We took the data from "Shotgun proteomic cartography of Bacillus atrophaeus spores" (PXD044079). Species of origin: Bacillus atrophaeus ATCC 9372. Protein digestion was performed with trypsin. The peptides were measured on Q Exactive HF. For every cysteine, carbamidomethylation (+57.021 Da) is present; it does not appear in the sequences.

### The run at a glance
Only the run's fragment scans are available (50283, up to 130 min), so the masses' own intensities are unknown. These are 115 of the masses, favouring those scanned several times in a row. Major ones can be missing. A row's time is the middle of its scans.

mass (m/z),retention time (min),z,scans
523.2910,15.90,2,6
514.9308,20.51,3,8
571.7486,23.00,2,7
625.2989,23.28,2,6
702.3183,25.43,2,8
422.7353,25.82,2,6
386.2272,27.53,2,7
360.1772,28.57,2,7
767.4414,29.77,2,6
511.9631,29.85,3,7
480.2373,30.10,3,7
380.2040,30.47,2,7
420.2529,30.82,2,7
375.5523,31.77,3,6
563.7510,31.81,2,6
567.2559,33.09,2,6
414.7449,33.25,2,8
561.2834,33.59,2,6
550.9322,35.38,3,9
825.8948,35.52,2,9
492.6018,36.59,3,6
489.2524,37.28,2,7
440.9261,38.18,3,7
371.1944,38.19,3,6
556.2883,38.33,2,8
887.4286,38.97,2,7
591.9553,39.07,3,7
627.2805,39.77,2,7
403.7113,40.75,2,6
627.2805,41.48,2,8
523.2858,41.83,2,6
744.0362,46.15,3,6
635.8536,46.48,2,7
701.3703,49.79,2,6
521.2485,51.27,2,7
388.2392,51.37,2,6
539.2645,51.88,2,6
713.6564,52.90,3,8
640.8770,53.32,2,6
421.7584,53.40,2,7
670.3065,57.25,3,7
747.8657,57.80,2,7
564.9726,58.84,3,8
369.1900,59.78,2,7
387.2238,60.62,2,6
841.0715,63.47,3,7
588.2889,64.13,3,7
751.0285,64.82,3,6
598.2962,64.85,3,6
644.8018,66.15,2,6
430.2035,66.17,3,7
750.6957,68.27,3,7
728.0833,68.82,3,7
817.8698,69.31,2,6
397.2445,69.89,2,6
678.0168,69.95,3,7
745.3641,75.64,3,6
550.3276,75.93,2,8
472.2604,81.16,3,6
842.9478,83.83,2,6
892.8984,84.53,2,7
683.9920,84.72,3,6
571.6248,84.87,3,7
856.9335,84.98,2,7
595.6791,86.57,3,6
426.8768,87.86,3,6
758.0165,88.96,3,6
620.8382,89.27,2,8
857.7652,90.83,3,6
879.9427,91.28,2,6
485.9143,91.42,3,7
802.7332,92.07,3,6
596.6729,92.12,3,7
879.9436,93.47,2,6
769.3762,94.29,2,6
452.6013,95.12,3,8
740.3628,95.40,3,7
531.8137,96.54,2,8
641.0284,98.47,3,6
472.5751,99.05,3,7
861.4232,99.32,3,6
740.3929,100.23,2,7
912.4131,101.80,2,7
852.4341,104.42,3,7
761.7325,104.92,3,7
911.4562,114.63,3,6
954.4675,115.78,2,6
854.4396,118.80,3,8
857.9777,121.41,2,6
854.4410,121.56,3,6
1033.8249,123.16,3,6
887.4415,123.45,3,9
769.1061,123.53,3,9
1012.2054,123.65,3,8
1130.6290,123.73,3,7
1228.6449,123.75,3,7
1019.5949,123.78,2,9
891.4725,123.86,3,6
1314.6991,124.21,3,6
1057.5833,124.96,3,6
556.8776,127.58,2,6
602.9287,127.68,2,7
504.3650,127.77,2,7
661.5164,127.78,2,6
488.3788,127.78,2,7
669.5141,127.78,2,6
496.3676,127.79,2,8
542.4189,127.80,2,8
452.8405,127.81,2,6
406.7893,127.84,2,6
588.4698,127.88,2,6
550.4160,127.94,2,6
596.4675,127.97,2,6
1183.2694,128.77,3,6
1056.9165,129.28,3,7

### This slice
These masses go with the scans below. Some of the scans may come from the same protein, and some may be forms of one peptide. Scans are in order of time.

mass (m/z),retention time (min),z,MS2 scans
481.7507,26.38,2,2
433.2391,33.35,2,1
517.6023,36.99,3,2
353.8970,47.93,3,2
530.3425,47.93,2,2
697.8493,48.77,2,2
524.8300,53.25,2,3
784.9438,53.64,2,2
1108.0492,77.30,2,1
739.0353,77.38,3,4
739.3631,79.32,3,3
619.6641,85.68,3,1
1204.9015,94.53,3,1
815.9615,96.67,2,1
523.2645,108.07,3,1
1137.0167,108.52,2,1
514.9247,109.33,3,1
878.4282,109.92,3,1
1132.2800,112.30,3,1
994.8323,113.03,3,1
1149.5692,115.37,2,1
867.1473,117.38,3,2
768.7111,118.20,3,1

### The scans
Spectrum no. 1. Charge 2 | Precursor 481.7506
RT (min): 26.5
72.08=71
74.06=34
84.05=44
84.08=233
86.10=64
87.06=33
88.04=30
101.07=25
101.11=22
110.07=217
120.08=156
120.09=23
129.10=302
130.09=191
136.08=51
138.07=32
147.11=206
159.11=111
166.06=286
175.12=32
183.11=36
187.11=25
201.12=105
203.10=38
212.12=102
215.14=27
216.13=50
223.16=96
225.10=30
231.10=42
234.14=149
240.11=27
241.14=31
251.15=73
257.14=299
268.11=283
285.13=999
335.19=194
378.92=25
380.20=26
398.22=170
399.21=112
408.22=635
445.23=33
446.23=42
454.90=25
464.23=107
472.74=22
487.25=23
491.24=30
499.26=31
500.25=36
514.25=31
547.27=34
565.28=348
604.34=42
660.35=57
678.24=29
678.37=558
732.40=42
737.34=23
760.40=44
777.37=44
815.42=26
Possible sequences:
1) FHITETSK, high, 99%
Peak assignments: b2 285.13, y7 2+ 408.22, y6 678.37, y5 565.28, y1-H2O 129.10, a2 257.14, immonium K-NH3 84.08, immonium H 110.07, y1 147.11, y3 335.19, y1-NH3 130.09, b3 398.22, immonium F 120.08, y2 234.14, y7-H2O 2+ 399.21, y4 464.23, int(HI-CO) 223.16, int(HI) 251.15, immonium L/I 86.10, y6-H2O 660.35, y2-H2O 216.13, immonium E-H2O 84.05, int(TE) 231.10, y4-H2O 446.23, int(TE-CO) 203.10, immonium T 74.06, y5-H2O 547.27, int(ITET) 445.23, b4 499.26, int(IT) 215.14, y7 815.42, immonium K 101.11

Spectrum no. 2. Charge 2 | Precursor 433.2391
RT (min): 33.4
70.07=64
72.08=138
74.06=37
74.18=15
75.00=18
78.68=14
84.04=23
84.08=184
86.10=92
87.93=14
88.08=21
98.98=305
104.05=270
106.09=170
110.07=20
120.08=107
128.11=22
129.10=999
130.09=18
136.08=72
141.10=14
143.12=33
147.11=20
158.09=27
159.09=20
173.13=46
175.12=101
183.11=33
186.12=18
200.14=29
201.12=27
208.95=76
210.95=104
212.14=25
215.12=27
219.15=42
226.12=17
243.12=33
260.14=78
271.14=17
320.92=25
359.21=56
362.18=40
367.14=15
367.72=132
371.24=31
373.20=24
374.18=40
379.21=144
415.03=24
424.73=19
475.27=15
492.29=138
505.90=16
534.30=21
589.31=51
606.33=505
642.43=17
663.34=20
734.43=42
Possible sequences:
1) MKNLGFR, high, 99%
Peak assignments: y5 606.33, immonium M 104.05, immonium K-NH3 84.08, y3 379.21, y4 492.29, y6 2+ 367.72, immonium F 120.08, y1 175.12, immonium L/I 86.10, b2 260.14, y6-NH3 2+ 359.21, y5-NH3 589.31, y6 734.43, b3 374.18, y3-NH3 362.18, b2-NH3 243.12, y1-NH3 158.09, precursor-NH3 2+ 424.73, y4-NH3 475.27

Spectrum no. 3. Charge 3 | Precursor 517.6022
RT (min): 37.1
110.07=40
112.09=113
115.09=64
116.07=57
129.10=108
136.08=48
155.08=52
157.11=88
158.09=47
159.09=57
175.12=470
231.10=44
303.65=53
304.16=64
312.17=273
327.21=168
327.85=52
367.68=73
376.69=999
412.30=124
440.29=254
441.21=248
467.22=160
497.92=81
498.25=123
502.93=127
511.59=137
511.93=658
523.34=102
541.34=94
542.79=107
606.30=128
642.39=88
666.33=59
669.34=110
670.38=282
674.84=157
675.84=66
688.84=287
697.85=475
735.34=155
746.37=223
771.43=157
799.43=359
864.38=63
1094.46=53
Possible sequences:
1) RGLITEEERYER, high, 99%
Peak assignments: y5 2+ 376.69, precursor-NH3 3+ 511.93, y11 2+ 697.85, y1 175.12, b7 799.43, b11 2+ 688.84, b6 670.38, y4 2+ 312.17, b4 440.29, y6 2+ 441.21, b3 327.21, y3 467.22, a7 771.43, y5-NH3 735.34, precursor-H2O 3+ 511.59, y4-NH3 606.30, a4 412.30, immonium R-NH3 112.09, y10 2+ 669.34, b9 2+ 542.79, b5-H2O 523.34, b5 541.34, y1-H2O 157.11, a6 642.39, y5-H2O 2+ 367.68, y2 304.16, y6-NH3 864.38, y4-NH3 2+ 303.65, y8-NH3 1094.46, immonium Y 136.08, y1-NH3 158.09, int(TE) 231.10

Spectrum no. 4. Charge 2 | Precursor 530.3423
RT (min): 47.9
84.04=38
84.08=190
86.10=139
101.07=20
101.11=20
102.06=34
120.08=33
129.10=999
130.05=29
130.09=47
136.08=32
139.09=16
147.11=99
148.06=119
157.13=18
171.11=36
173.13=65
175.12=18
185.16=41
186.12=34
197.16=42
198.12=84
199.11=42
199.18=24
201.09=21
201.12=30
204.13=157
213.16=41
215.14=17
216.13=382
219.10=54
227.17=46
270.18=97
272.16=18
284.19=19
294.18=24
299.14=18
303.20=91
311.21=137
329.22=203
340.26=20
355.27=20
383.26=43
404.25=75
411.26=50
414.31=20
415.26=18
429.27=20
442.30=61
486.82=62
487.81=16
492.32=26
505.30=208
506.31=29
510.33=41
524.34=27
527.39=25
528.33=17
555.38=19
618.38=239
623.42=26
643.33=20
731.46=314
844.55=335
Possible sequences:
1) SKLLITTVGK, high, 99%
Peak assignments: y1-H2O 129.10, b2 216.13, y8 844.55, y7 731.46, y6 618.38, y5 505.30, b3 329.22, immonium K-NH3 84.08, y2 204.13, immonium L/I 86.10, b3-H2O 311.21, y1 147.11, y3 303.20, b2-H2O 198.12, y4 404.25, int(TV-CO) 173.13, y9 2+ 486.82, b4 442.30, y1-NH3 130.09, int(LL) 227.17, b2-NH3 199.11, y2-H2O 186.12, int(TV) 201.12, a5 527.39, int(LL-CO) 199.18, immonium K 101.11, int(LITT) 429.27, a4 414.31, int(KLL) 355.27, int(LLI) 340.26, b5 555.38, int(ITTV) 415.26, int(IT) 215.14

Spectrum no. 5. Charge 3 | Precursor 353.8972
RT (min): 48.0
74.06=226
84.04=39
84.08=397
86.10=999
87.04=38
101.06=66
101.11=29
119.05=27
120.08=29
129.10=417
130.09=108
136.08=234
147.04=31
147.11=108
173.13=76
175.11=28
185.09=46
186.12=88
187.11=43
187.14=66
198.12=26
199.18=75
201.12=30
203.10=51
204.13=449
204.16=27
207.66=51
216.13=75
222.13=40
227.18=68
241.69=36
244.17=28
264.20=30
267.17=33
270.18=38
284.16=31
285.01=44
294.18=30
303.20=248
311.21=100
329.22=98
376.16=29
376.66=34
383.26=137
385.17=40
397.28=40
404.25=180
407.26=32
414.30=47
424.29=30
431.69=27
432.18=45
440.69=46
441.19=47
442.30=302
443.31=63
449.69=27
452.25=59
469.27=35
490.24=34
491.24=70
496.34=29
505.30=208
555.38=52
Same neutral mass as scan 4, at another charge and at about the same time. The peaks in common include scan 4's b3, b4, b5, y1, y2, y3, y4 and y5.
Possible sequences:
1) SKLLITTVGK, high, 99%
Peak assignments: immonium L/I 86.10, y2 204.13, y1-H2O 129.10, immonium K-NH3 84.08, b4 442.30, y3 303.20, y1 2+ 74.06, y5 505.30, y4 404.25, y1-NH3 130.09, y1 147.11, b3-H2O 311.21, b3 329.22, y2-H2O 186.12, int(TV-CO) 173.13, b2 216.13, int(LL-CO) 199.18, int(LL) 227.18, b5 555.38, int(TT) 203.10, a4 414.30, int(TT-H2O) 185.09, y2-NH3 187.11, b4-H2O 424.29, int(TV) 201.12, immonium K 101.11, int(TT-CO) 175.11, b2-H2O 198.12

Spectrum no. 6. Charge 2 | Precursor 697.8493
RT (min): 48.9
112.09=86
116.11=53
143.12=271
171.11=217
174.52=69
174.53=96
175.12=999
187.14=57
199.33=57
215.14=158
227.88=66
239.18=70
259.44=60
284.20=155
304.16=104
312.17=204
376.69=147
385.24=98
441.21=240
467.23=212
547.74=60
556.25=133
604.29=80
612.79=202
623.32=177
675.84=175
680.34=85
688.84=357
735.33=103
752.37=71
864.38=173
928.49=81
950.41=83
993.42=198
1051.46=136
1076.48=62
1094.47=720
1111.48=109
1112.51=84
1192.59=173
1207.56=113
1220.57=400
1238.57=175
Compared with scan 3, this peptide measures about 156.10 Da lighter. Shared peaks include that scan's y1, y2, y3, y5 2+ and y6 2+. Moved by the same mass: scan 3's b3 to 171.11 (b2 here), b4 to 284.20 (b3 here), b5 to 385.24 (b4 here).
Possible sequences:
1) GLITEEERYER, high, 99%
Peak assignments: y1 175.12, y8-NH3 1094.47, b10 1220.57, precursor-H2O 2+ 688.84, a2 143.12, y6 2+ 441.21, b2 171.11, y3 467.23, y9 2+ 612.79, y7-NH3 993.42, y4 623.32, a10 1192.59, y6-NH3 864.38, int(IT) 215.14, b3 284.20, y5 2+ 376.69, y8 2+ 556.25, y9-NH3 1207.56, y2 304.16, y5-NH3 735.33, b4 385.24, immonium R-NH3 112.09, y5 752.37, y8-NH3 2+ 547.74, int(IT-CO) 187.14

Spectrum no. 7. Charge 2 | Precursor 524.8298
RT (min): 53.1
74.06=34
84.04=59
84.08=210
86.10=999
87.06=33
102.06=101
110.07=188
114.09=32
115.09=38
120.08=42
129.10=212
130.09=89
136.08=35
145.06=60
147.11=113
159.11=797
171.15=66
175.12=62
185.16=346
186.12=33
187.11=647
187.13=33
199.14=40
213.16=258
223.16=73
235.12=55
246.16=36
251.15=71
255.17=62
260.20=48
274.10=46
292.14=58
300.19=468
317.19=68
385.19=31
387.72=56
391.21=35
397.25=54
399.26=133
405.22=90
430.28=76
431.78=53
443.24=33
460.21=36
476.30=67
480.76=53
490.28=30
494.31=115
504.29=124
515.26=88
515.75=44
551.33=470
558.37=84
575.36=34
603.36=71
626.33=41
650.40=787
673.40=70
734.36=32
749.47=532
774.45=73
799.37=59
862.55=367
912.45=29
Possible sequences:
1) SVIVVGPHLK, high, 99%
Peak assignments: immonium L/I 86.10, a2 159.11, y6 650.40, b2 187.11, y7 749.47, y5 551.33, b3 300.19, y8 862.55, int(VI-CO) 185.16, int(VI) 213.16, y1-H2O 129.10, immonium K-NH3 84.08, immonium H 110.07, b4 399.26, y4 494.31, y1 147.11, int(GPHL) 405.22, y1-NH3 130.09, int(HL-CO) 223.16, int(HL) 251.15, y6-NH3 2+ 317.19, y4-H2O 476.30, int(VV-CO) 171.15, int(GPH) 292.14, int(PH) 235.12, y3 397.25, y8 2+ 431.78, y2 260.20, int(VV) 199.14, int(VGPH) 391.21

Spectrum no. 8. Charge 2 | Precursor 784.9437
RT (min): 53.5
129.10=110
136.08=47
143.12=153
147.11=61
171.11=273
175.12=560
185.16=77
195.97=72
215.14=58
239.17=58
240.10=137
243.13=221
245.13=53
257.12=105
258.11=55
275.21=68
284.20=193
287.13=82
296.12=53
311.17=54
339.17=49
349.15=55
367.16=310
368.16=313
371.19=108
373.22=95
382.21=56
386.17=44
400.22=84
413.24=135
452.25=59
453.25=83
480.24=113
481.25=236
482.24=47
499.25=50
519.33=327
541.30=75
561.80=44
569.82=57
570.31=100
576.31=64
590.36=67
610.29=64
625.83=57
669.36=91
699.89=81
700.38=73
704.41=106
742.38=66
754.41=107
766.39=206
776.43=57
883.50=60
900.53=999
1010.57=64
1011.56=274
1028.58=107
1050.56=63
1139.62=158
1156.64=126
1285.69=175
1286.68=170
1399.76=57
Possible sequences:
1) AVIEQQPVNAPFKK, high, 99%
Peak assignments: y8 900.53, y4 519.33, y9-NH3 1011.56, b2 171.11, int(IE) 243.13, b3 284.20, y11 1285.69, y10-NH3 1139.62, a2 143.12, int(EQ-H2O) 240.10, b4 413.24, y10 1156.64, y1-H2O 129.10, int(IEQ) 371.19, y9 1028.58, y6 704.41, int(QQ) 257.12, y10-NH3 2+ 570.31, int(PFK) 373.22, b6 669.36, y12 2+ 699.89, b5 541.30, y2 275.21, y5 590.36, b10 1050.56, y1 147.11, y8-NH3 883.50, int(IE-CO) 215.14, precursor-NH3 2+ 776.43, int(PVNA) 382.21, int(EQ) 258.11, int(PF) 245.13, int(IEQQ) 499.25, int(EQQ) 386.17

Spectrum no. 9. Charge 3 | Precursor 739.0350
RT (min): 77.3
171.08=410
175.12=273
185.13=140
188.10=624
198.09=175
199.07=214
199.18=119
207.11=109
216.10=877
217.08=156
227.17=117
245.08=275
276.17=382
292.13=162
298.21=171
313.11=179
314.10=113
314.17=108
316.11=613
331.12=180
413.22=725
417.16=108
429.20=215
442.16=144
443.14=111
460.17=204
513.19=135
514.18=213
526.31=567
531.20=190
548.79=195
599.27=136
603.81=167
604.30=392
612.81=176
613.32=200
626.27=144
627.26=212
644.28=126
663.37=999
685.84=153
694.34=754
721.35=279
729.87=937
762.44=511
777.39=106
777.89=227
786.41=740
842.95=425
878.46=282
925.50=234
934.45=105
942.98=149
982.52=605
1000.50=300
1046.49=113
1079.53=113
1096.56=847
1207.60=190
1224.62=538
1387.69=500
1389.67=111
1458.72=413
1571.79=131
Possible sequences:
1) NTDEALLAYQNGYVHLHTR, high, 99%
Peak assignments: y5 663.37, y12 2+ 729.87, b2 216.10, y9 1096.56, y11 2+ 694.34, y13 2+ 786.41, y3 413.22, a2 188.10, int(DEA) 316.11, y8 982.52, y4 526.31, y10 1224.62, y6 762.44, y11 1387.69, y14 2+ 842.95, y12 1458.72, y10-NH3 2+ 604.30, y2 276.17, y17 2+ 1000.50, y15 2+ 878.46, y12-NH3 2+ 721.35, int(DE) 245.08, y1 175.12, y7 925.50, y13-NH3 2+ 777.89, int(DEAL) 429.20, b2-NH3 199.07, b5-NH3 514.18, b6-NH3 627.26, b4 460.17, y10 2+ iso1 613.32, y9 2+ 548.79, y10-NH3 1207.60, b3 331.12, b3-H2O 313.11, y10 2+ 612.81, b2-H2O 198.09, int(ALL) 298.21, y10-H2O 2+ 603.81, int(YQ) 292.13, int(TD) 217.08, y11-NH3 2+ 685.84, y16 2+ 942.98, b4-H2O 442.16, b6-H2O 626.27, int(AL) 185.13, b5-H2O 513.19, b6 644.28, int(LL-CO) 199.18, int(LL) 227.17, y9-NH3 1079.53, b3-NH3 314.10, b4-NH3 443.14, int(TDEA) 417.16, int(EAL) 314.17

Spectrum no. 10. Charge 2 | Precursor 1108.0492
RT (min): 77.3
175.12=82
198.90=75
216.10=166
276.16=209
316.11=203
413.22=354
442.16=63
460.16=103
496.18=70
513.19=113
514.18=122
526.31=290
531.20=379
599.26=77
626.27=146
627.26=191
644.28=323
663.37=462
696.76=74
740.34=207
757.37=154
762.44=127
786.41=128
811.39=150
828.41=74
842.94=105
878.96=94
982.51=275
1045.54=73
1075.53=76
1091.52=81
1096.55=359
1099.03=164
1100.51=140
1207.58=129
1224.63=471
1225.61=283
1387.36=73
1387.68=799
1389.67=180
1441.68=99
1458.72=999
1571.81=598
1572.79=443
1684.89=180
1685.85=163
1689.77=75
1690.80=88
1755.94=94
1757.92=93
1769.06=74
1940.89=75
The same neutral mass as scan 9, at another charge and at about the same time. Recurring here: that scan's y6, y8, y9, y10, y11, y12, y13 2+ and y14 2+.
Possible sequences:
1) NTDEALLAYQNGYVHLHTR, high, 99%
Peak assignments: y12 1458.72, y11 1387.68, y13 1571.81, y10 1224.63, y5 663.37, b5 531.20, y9 1096.55, y3 413.22, b6 644.28, y4 526.31, y8 982.51, y2 276.16, b7-NH3 740.34, int(DEA) 316.11, b6-NH3 627.26, y14 1684.89, b2 216.10, precursor-H2O 2+ 1099.03, b7 757.37, b8-NH3 811.39, b6-H2O 626.27, y10-NH3 1207.58, y13 2+ 786.41, y6 762.44, b5-NH3 514.18, b5-H2O 513.19, y14 2+ 842.94, b4 460.16, y12-NH3 1441.68, y15 1755.94, y1 175.12, b15 1689.77, b8 828.41, b4-H2O 442.16

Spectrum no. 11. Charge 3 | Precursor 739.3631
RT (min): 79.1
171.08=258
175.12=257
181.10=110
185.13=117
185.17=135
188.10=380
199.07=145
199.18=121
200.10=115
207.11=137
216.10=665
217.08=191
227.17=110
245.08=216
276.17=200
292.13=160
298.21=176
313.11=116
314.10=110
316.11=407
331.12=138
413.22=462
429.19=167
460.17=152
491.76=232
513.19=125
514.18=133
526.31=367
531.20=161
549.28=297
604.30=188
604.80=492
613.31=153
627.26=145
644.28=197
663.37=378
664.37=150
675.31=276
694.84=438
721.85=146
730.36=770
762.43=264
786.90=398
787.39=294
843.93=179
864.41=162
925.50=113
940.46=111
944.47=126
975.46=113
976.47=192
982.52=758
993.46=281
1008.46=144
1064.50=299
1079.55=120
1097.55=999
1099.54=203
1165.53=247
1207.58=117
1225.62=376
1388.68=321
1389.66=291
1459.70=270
Compared with scan 10, the neutral mass is about 0.98 Da heavier. Shared peaks include scan 10's b6, y1, y2, y3, y4, y5, y6 and y8. Moved by the same mass, divided by the ion's charge: scan 10's y9 to 1097.55, y10 to 1225.62, y11 to 1388.68, y12 to 1459.70, y13 2+ to 786.90.
Possible sequences:
1) NTDEALLAYQN(deam)GYVHLHTR, high, 99%
Peak assignments: y9 1097.55, y12 2+ 730.36, y8 982.52, b2 216.10, y10-NH3 2+ 604.80, y3 413.22, y11 2+ 694.84, int(DEA) 316.11, y13 2+ 786.90, a2 188.10, y5 663.37, y10 1225.62, y4 526.31, y11 1388.68, y9 2+ 549.28, y12 1459.70, y6 762.43, y1 175.12, y8 2+ 491.76, int(DE) 245.08, y2 276.17, b6 644.28, int(TD) 217.08, y10-H2O 2+ 604.30, int(ALL) 298.21, int(DEAL) 429.19, b5 531.20, int(YQ) 292.13, y10 2+ 613.31, b4 460.17, y12-NH3 2+ 721.85, b6-NH3 627.26, b2-NH3 199.07, b3 331.12, y3 2+ 207.11, b5-NH3 514.18, b5-H2O 513.19, int(LL-CO) 199.18, y9-H2O 1079.55, int(AL) 185.13, y10-H2O 1207.58, b3-H2O 313.11, y7 925.50, int(LL) 227.17, b3-NH3 314.10

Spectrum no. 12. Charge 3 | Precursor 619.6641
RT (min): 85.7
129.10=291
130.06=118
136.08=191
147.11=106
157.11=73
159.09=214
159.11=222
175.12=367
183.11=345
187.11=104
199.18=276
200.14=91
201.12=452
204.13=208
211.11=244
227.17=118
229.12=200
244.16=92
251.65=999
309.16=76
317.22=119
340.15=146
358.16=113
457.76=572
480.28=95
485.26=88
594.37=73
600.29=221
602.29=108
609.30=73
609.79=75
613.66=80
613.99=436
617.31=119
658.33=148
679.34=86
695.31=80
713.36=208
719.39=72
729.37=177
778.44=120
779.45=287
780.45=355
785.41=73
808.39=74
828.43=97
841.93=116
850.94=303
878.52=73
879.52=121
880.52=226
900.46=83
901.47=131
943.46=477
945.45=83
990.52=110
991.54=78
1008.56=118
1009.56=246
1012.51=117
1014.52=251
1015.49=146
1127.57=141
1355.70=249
Possible sequences:
1) RMLQEAVDALIDNGRR, high, 99%
Peak assignments: y4 2+ 251.65, y8 2+ 457.76, b8 943.46, b3 2+ 201.12, precursor-NH3 3+ 613.99, y1 175.12, y15 2+ 850.94, int(LI-CO) 199.18, b9 1014.52, b12 1355.70, y5-NH3 600.29, y6-NH3 713.36, int(ID) 229.12, b6 729.37, b5 658.33, b10 1127.57, y5 617.31, int(LI) 227.17, y9-NH3 1012.51, b15 2+ 841.93, b7 828.43, y4-NH3 485.26, precursor-H2O 3+ 613.66, y5 2+ 309.16, y14 2+ 785.41, y1-H2O 157.11

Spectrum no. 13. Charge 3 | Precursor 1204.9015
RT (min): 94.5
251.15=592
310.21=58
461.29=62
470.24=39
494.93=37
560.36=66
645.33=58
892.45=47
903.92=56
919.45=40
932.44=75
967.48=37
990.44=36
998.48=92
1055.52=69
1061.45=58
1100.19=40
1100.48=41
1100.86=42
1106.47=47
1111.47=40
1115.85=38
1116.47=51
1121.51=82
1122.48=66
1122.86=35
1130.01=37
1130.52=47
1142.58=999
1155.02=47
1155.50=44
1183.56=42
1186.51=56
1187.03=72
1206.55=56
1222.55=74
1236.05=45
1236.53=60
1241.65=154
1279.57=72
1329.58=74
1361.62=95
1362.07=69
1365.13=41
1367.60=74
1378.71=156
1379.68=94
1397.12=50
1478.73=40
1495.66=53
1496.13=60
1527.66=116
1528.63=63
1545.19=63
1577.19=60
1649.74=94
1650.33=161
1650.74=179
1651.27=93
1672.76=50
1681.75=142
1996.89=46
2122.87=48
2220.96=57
Possible sequences:
1) LHPLVCTAYNADFDGDQM(ox)AVHVPLSAEAQAEAR, fairly high, 90%
Peak assignments: y11 1142.58, b2 251.15, y13 1378.71, y12 1241.65, y31 2+ 1681.75, y19 2+ 998.48, y31 3+ 1121.51, y9 932.44, y23 2+ 1222.55, y22 2+ 1187.03, y24 2+ 1279.57, b9 1055.52, b5 560.36, b4 461.29, int(PLV) 310.21, y6 645.33, b21 2+ 1186.51, y31-H2O 2+ 1672.76, b22 2+ 1236.05, precursor-CH4SO 3+ 1183.56, int(PLVC) 470.24

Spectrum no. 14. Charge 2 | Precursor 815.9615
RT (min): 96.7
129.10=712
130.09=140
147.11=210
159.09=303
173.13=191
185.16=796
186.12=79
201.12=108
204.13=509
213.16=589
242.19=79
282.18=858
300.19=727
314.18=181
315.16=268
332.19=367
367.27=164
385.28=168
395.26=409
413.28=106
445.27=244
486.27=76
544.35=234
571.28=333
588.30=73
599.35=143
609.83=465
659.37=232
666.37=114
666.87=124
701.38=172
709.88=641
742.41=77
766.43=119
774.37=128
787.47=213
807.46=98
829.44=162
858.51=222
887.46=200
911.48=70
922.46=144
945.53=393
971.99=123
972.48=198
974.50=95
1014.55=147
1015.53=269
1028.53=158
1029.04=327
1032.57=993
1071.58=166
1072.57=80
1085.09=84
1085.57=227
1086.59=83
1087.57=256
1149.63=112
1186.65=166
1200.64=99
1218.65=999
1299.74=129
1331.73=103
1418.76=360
Possible sequences:
1) VISIWSSAKDVIQGK, high, 99%
Peak assignments: y11 1218.65, y10 1032.57, b3-H2O 282.18, a2 185.16, b3 300.19, y1-H2O 129.10, y13 2+ 709.88, b2 213.16, y2 204.13, y11 2+ 609.83, b4-H2O 395.26, y9 945.53, y3 332.19, y13 1418.76, immonium W 159.09, y10-NH3 1015.53, y3-NH3 315.16, b10 1087.57, y4 445.27, y5 544.35, y6 659.37, y8 858.51, y7 787.47, y1 147.11, int(IS-CO) 173.13, y3-H2O 314.18, y13-NH3 2+ 701.38, a4 385.28, b11 1186.65, y10-H2O 1014.55, b5 599.35, y1-NH3 130.09, b12 1299.74, y12 2+ iso1 666.87, y14 2+ 766.43, y12 2+ 666.37, int(IS) 201.12, b4 413.28, y12 1331.73, y11-H2O 1200.64, y2-H2O 186.12

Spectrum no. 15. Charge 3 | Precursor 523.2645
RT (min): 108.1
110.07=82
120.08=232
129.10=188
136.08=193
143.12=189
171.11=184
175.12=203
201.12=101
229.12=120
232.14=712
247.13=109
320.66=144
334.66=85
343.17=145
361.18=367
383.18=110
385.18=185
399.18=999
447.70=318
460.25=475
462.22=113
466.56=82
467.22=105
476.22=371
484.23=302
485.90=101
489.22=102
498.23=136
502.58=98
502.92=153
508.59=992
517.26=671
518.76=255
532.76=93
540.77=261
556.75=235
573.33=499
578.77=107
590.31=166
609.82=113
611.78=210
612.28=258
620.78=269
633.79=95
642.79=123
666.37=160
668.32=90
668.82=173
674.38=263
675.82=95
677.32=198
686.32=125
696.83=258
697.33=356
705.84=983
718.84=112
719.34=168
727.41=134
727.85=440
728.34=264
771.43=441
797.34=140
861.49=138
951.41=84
Possible sequences:
1) LGIQAFEPTLVEGR, carrying a calcium ion in place of two protons (+37.947 Da) at an undetermined site, fairly high, 90%
Peak assignments: y2 232.14, precursor-H2O 3+ 517.26, y5 573.33, y4 460.25, y7 771.43, y13 2+ 727.85, y3 361.18, y6 674.38, immonium F 120.08, y1 175.12, a2 143.12, b2 171.11, y13-NH3 2+ 719.34, y3-H2O 343.17, b7 797.34, y11 2+ 642.79, y13-H2O 2+ 718.84, y10 2+ 578.77, y11-H2O 2+ 633.79, y12 3+ 466.56

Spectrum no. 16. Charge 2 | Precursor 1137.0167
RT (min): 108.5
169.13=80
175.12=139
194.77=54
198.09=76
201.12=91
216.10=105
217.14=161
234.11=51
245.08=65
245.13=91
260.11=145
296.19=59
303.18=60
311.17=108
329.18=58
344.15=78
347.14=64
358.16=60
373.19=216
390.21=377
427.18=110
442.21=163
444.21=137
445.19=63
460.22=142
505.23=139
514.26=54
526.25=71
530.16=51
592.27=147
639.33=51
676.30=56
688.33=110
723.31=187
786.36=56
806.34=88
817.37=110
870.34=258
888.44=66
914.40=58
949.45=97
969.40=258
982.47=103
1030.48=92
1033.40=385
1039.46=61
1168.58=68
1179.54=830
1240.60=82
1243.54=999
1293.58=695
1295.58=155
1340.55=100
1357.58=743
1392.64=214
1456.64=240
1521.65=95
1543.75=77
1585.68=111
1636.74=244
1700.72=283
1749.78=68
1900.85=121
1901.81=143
Possible sequences:
1) LMQSLDEVNPIYM(ox)MSDSGAR, fairly high, 95%
Peak assignments: y11 1243.54, y11-CH4SO 1179.54, y12 1357.58, y12-CH4SO 1293.58, y9 1033.40, y4 390.21, y15 1700.72, y8 870.34, y9-CH4SO 969.40, y13 1456.64, b3 373.19, y7 723.31, b4-H2O 442.21, a2 217.14, y6 592.27, int(MQ) 260.11, b4 460.22, y5 505.23, y1 175.12, int(QSLD) 444.21, y17 1900.85, y14 1585.68, b7 817.37, b6 688.33, int(VNP) 311.17, int(QS) 216.10, y12-NH3 1340.55, b9 1030.48, int(SL) 201.12, b2 245.13, y8-CH4SO 806.34, b11 1240.60, int(DEV) 344.15, int(QS-H2O) 198.09, int(DE) 245.08, int(MQS) 347.14, int(SLDE) 445.19, y3 303.18, int(LDE) 358.16, int(QSL) 329.18

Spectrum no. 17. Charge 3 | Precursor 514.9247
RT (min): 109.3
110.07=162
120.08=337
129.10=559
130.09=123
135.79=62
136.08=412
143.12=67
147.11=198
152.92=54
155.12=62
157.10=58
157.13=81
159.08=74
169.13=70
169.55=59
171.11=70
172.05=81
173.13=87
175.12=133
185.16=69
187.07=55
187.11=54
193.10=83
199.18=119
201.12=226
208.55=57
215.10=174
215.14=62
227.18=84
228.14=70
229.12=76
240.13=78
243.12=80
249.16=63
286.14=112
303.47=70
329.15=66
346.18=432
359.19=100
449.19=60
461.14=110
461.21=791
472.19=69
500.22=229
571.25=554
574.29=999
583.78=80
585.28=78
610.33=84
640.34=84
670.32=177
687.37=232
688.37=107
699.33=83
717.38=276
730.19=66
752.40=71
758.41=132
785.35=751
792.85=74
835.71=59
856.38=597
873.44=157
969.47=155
Possible sequences:
1) M(ox)LQE(-h2o)AVDALIDNGR, medium, 80%
2) anything else, very low, 20%
Peak assignments: y5 574.29, y4 461.21, b7 785.35, b8 856.38, b5 571.25, y3 346.18, y6 687.37, b4 500.22, int(ID-CO) 201.12, b6 670.32, int(VD) 215.10, y8 873.44, b9 969.47, y1 175.12, y7 758.41, int(LI-CO) 199.18, int(AVD) 286.14, int(LI) 227.18, b2-H2O 243.12, int(ID) 229.12, int(DA-CO) 159.08, int(AV) 171.11, int(AV-CO) 143.12, y3-NH3 329.15, int(DA) 187.07, int(VD-CO) 187.11

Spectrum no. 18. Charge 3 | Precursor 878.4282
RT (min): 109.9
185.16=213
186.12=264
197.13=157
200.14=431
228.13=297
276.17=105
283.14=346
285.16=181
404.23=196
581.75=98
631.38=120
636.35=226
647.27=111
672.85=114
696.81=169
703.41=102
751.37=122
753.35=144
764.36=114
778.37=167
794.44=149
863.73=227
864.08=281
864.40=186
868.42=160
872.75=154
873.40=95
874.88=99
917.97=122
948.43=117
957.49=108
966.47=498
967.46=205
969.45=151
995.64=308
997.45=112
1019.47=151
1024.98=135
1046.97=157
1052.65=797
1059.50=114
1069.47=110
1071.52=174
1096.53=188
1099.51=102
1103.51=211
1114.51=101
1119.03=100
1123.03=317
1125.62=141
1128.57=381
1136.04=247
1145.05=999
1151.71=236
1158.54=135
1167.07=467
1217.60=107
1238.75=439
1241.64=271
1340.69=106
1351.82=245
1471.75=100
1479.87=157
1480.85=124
Possible sequences:
1) DGKPVVTPSQDMVLGNYYLTLER plus a potassium ion in place of a proton (+37.956 Da), site not determined, low, 40%
2) anything else, low, 60%
Peak assignments: y20 2+ 1167.07, y9 1128.57, b3-H2O 283.14, y10 1241.64, int(LGN) 285.16, y8 1071.52, b13 2+ 696.81, y20 3+ 778.37, precursor-NH3 3+ 872.75, y17 2+ 1019.47, b8 794.44, b14 2+ 753.35, y20-NH3 2+ 1158.54, y5 631.38, b12 2+ 647.27, y7 957.49, y11 1340.69, y12 1471.75, b11 2+ 581.75

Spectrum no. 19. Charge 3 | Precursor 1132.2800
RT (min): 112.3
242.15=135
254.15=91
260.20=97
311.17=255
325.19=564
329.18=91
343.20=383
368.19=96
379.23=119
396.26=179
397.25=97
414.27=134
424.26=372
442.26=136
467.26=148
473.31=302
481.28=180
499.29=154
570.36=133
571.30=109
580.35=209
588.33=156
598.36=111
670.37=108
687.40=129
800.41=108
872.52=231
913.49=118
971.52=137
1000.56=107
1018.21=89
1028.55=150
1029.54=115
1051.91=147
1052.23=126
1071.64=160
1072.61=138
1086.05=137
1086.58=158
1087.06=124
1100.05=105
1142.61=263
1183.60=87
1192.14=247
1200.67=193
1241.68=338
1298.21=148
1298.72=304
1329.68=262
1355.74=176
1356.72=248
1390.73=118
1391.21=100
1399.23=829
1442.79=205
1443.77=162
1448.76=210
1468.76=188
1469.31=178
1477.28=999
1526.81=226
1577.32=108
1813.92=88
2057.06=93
Possible sequences:
1) AGITVGVSDIVVLDDKQEILEEAQGKVDNVLK, high, 99%
Peak assignments: y27 2+ 1477.28, y25 2+ 1399.23, b4-H2O 325.19, b4 343.20, b5-H2O 424.26, y22 2+ 1241.68, y23 2+ iso1 1298.72, y4 473.31, y20 2+ 1142.61, y12 1329.68, y21 2+ 1192.14, y8 872.52, y28 2+ 1526.81, y26 2+ 1448.76, b7-H2O 580.35, y13 1442.79, y11 1200.67, y27-NH3 2+ 1468.76, b6-H2O 481.28, y24 2+ 1355.74, y10 1071.64, y5 588.33, b6 499.29, y18 2+ 1028.55, y23 2+ 1298.21, y19 2+ 1086.05, b5 442.26, b3 242.15, a5 414.27, a7 570.36, y6 687.40, b10 913.49, y25-NH3 2+ 1390.73, b7 598.36, y5-NH3 571.30, y29 2+ 1577.32, y6-NH3 670.37, b9 800.41, y9 1000.56, y2 260.20

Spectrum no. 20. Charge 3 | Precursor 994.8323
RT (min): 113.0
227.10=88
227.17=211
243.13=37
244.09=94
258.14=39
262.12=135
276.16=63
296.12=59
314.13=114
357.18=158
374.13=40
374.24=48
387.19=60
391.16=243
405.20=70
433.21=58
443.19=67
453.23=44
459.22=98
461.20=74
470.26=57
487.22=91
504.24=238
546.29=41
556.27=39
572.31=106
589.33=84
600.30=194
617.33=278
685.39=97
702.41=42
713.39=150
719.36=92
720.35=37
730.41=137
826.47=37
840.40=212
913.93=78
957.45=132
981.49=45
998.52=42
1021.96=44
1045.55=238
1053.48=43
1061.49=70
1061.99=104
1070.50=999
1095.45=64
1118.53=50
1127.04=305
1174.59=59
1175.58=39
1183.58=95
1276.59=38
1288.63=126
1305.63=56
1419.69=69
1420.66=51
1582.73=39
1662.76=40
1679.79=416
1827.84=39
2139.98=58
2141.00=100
Possible sequences:
1) LIFNEILPESFPYMNEPTKSNIEEK, high, 99%
Peak assignments: y18 2+ 1070.50, y14 1679.79, y19 2+ 1127.04, b5 617.33, int(FNE) 391.16, int(IFNE) 504.24, y9 1045.55, y14 2+ 840.40, b2 227.17, b5-NH3 600.30, int(NEI) 357.18, b6-NH3 713.39, b6 730.41, int(FN) 262.12, y16 2+ 957.45, y11 1288.63, int(PES) 314.13, y18-NH3 2+ 1061.99, y18 iso1 2141.00, y20 2+ 1183.58, int(NE) 244.09, y6 719.36, int(PE) 227.10, a5 589.33, y15 2+ 913.93, int(PESF) 461.20, y18-H2O 2+ 1061.49, y3 405.20, y2 276.16, y3-H2O 387.19, int(PES-H2O) 296.12, y10 1174.59, y18 2139.98, int(NEIL) 470.26, y19-NH3 2+ 1118.53, b3 374.24, y17 2+ 1021.96, y14-NH3 1662.76, y13 1582.73, y2-H2O 258.14, b7-NH3 826.47, int(EI) 243.13

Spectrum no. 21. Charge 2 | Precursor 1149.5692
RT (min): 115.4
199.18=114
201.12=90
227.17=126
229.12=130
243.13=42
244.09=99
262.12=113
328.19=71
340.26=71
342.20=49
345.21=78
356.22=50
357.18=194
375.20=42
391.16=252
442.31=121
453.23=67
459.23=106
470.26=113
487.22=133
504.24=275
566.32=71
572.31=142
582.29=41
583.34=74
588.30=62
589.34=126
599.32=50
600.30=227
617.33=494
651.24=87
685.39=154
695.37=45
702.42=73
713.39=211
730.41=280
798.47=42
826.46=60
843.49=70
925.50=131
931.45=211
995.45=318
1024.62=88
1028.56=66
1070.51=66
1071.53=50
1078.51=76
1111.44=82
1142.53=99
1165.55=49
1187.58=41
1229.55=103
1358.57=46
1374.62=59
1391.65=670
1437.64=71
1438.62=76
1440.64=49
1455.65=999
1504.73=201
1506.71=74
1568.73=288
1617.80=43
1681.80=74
Against scan 20, this peptide measures about 684.35 Da lighter. Recurring here: that scan's b2, b5 and b6. Moved by the same mass: scan 20's y14 to 995.45 (y8 here), y18 to 1455.65 (y12 here).
Possible sequences:
1) LIFNEILPESFPYM(ox)NEPTK, high, 99%
Peak assignments: y12 1455.65, y12-CH4SO 1391.65, b5 617.33, y8 995.45, y13 1568.73, b6 730.41, int(IFNE) 504.24, int(FNE) 391.16, b5-NH3 600.30, y8-CH4SO 931.45, b6-NH3 713.39, y13-CH4SO 1504.73, int(NEI) 357.18, b2 227.17, a5 589.34, a2 199.18, int(FN) 262.12, int(NEIL) 470.26, y10 1229.55, y9 1142.53, int(NE) 244.09, int(PYM(ox)NE) 651.24, y3 345.21, y9-CH4SO 1078.51, y12-NH3 1438.62, y14 1681.80, a6 702.42, y12-H2O 1437.64, y3-NH3 328.19, b7 843.49, y5 588.30, b7-NH3 826.46, b5-H2O 599.32, int(EIL) 356.22, y10-CH4SO 1165.55, y11 1358.57, int(IFN) 375.20, int(EI) 243.13

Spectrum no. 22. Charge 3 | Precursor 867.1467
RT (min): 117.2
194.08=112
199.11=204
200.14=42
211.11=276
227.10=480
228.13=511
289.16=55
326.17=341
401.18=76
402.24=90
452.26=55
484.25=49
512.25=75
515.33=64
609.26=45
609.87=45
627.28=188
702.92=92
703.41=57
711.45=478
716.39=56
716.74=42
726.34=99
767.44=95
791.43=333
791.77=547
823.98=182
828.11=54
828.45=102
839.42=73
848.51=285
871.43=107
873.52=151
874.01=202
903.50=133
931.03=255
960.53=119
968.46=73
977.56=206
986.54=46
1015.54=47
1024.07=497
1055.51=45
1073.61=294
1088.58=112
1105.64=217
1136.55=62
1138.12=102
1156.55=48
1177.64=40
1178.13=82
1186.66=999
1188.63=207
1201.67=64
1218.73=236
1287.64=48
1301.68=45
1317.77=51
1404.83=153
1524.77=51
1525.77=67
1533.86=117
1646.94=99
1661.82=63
Possible sequences:
1) VQPEVWDVLESVIKEHPVLLNR, high, 99%
Peak assignments: y20 2+ 1186.66, y20 3+ iso1 791.77, b2 228.13, y17 2+ 1024.07, int(PE) 227.10, y6 711.45, int(PEV) 326.17, y20 3+ 791.43, y18 2+ 1073.61, y7 848.51, b2-NH3 211.11, y16 2+ 931.03, y10 1218.73, y9 1105.64, y8 977.56, int(PE-CO) 199.11, int(PEVWD) 627.28, y14 2+ 823.98, y12 1404.83, y15 2+ 873.52, y8-NH3 960.53, y13 1533.86, y19 2+ 1138.12, y14 1646.94, int(PEVWDV) 726.34, y13 2+ 767.44, y12 2+ 702.92, y3 402.24, y20-NH3 2+ 1178.13, int(VWD) 401.18, int(PEVW) 512.25, y4 515.33, y2 289.16, y17-NH3 2+ 1015.54, y10 2+ 609.87, a2 200.14, y20-H2O 2+ 1177.64

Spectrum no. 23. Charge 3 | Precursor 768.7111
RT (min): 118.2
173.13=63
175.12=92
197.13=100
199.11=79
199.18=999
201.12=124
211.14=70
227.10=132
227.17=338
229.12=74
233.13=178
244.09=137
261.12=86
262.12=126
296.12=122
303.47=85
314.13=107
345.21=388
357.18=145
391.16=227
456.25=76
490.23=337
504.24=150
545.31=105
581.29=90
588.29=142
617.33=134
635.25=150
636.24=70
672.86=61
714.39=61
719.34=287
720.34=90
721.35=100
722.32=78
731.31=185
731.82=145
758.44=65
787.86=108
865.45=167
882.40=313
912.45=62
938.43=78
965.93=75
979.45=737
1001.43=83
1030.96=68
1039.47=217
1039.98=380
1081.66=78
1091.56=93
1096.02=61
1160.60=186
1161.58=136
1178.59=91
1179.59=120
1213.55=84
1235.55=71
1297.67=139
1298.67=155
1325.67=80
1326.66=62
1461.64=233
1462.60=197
Compared with scan 21, this peptide measures about 5.99 Da heavier. Recurring here: scan 21's b2, b5, y3 and y5. Moved by the same mass: that scan's y12 to 1461.64.
Possible sequences:
1) LIFNEILPESFPYMNEPTK plus a sodium ion in place of a proton (+21.982 Da), site not determined, fairly high, 90%
Peak assignments: a2 199.18, y8 979.45, y3 345.21, y17 2+ iso1 1039.98, b2 227.17, y8 2+ 490.23, y7 882.40, y6 719.34, y12 1461.64, int(FNE) 391.16, y17 2+ 1039.47, b10-H2O 1160.60, y12 2+ 731.31, int(PY-CO) 233.13, a11 iso1 1298.67, int(PYMNE) 635.25, int(IFNE) 504.24, int(NEI) 357.18, y5 588.29, a11 1297.67, int(NE) 244.09, b10-NH3 1161.58, b5 617.33, int(EP) 227.10, int(FN) 262.12, b10 iso1 1179.59, y13 2+ 787.86, b9 1091.56, b10 1178.59, int(PY) 261.12, y10 1213.55, b11 1325.67, int(PT) 199.11, y12-H2O 2+ 722.32, y4-H2O 456.25, y16 2+ 965.93, y4-NH3 2+ 229.12, int(LP) 211.14, y17-NH3 2+ 1030.96, y18 2+ 1096.02

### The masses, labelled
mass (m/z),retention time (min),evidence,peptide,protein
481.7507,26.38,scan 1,FHITETSK,rpoC
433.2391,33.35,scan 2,MKNLGFR,rpoC
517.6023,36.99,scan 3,RGLITEEERYER,rpoC
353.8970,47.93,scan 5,SKLLITTVGK,rpoC
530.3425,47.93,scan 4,SKLLITTVGK,rpoC
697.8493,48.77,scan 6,GLITEEERYER,rpoC
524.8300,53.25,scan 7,SVIVVGPHLK,rpoC
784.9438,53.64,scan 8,AVIEQQPVNAPFKK,rpoC
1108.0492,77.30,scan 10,NTDEALLAYQNGYVHLHTR,rpoC
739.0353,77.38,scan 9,NTDEALLAYQNGYVHLHTR,rpoC
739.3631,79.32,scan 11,NTDEALLAYQN(deam)GYVHLHTR,rpoC
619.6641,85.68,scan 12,RMLQEAVDALIDNGRR,rpoC
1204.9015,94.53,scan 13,LHPLVCTAYNADFDGDQM(ox)AVHVPLSAEAQAEAR,rpoC
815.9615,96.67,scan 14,VISIWSSAKDVIQGK,rpoC
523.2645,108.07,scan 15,"LGIQAFEPTLVEGR, carrying a calcium ion in place of two protons (+37.947 Da) at an undetermined site",rpoC
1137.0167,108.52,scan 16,LMQSLDEVNPIYM(ox)MSDSGAR,rpoC
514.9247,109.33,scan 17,M(ox)LQE(-h2o)AVDALIDNGR (uncertain),"rpoC, if the peptide is right"
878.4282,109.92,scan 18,DGKPVVTPSQDMVLGNYYLTLER with a potassium ion in place of a proton (+37.956 Da) (unlocalised) (only a guess),"rpoC, if the peptide is right"
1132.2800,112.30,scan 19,AGITVGVSDIVVLDDKQEILEEAQGKVDNVLK,rpoC
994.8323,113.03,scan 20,LIFNEILPESFPYMNEPTKSNIEEK,rpoC
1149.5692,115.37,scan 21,LIFNEILPESFPYM(ox)NEPTK,rpoC
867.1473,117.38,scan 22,VQPEVWDVLESVIKEHPVLLNR,rpoC
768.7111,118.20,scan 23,"LIFNEILPESFPYMNEPTK and a sodium ion in place of a proton (+21.982 Da), position not fixed by the fragments",rpoC

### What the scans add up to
- Scans 1, 2, 3, 4, 5, 6, 7, 8, 9, 10, 11, 12, 13, 14, 15, 16, 19, 20, 21, 22 and 23: 17 peptides of DNA-directed RNA polymerase subunit beta' (rpoC, A0ABM5M3F4). These scans cover residues 286-301, 342-351, 393-414, 421-434, 438-470, 518-536, 555-589, 604-617, 631-638, 643-649, 654-685 and 689-735 of its 1199 residues. Scans 17 and 18 may belong here too.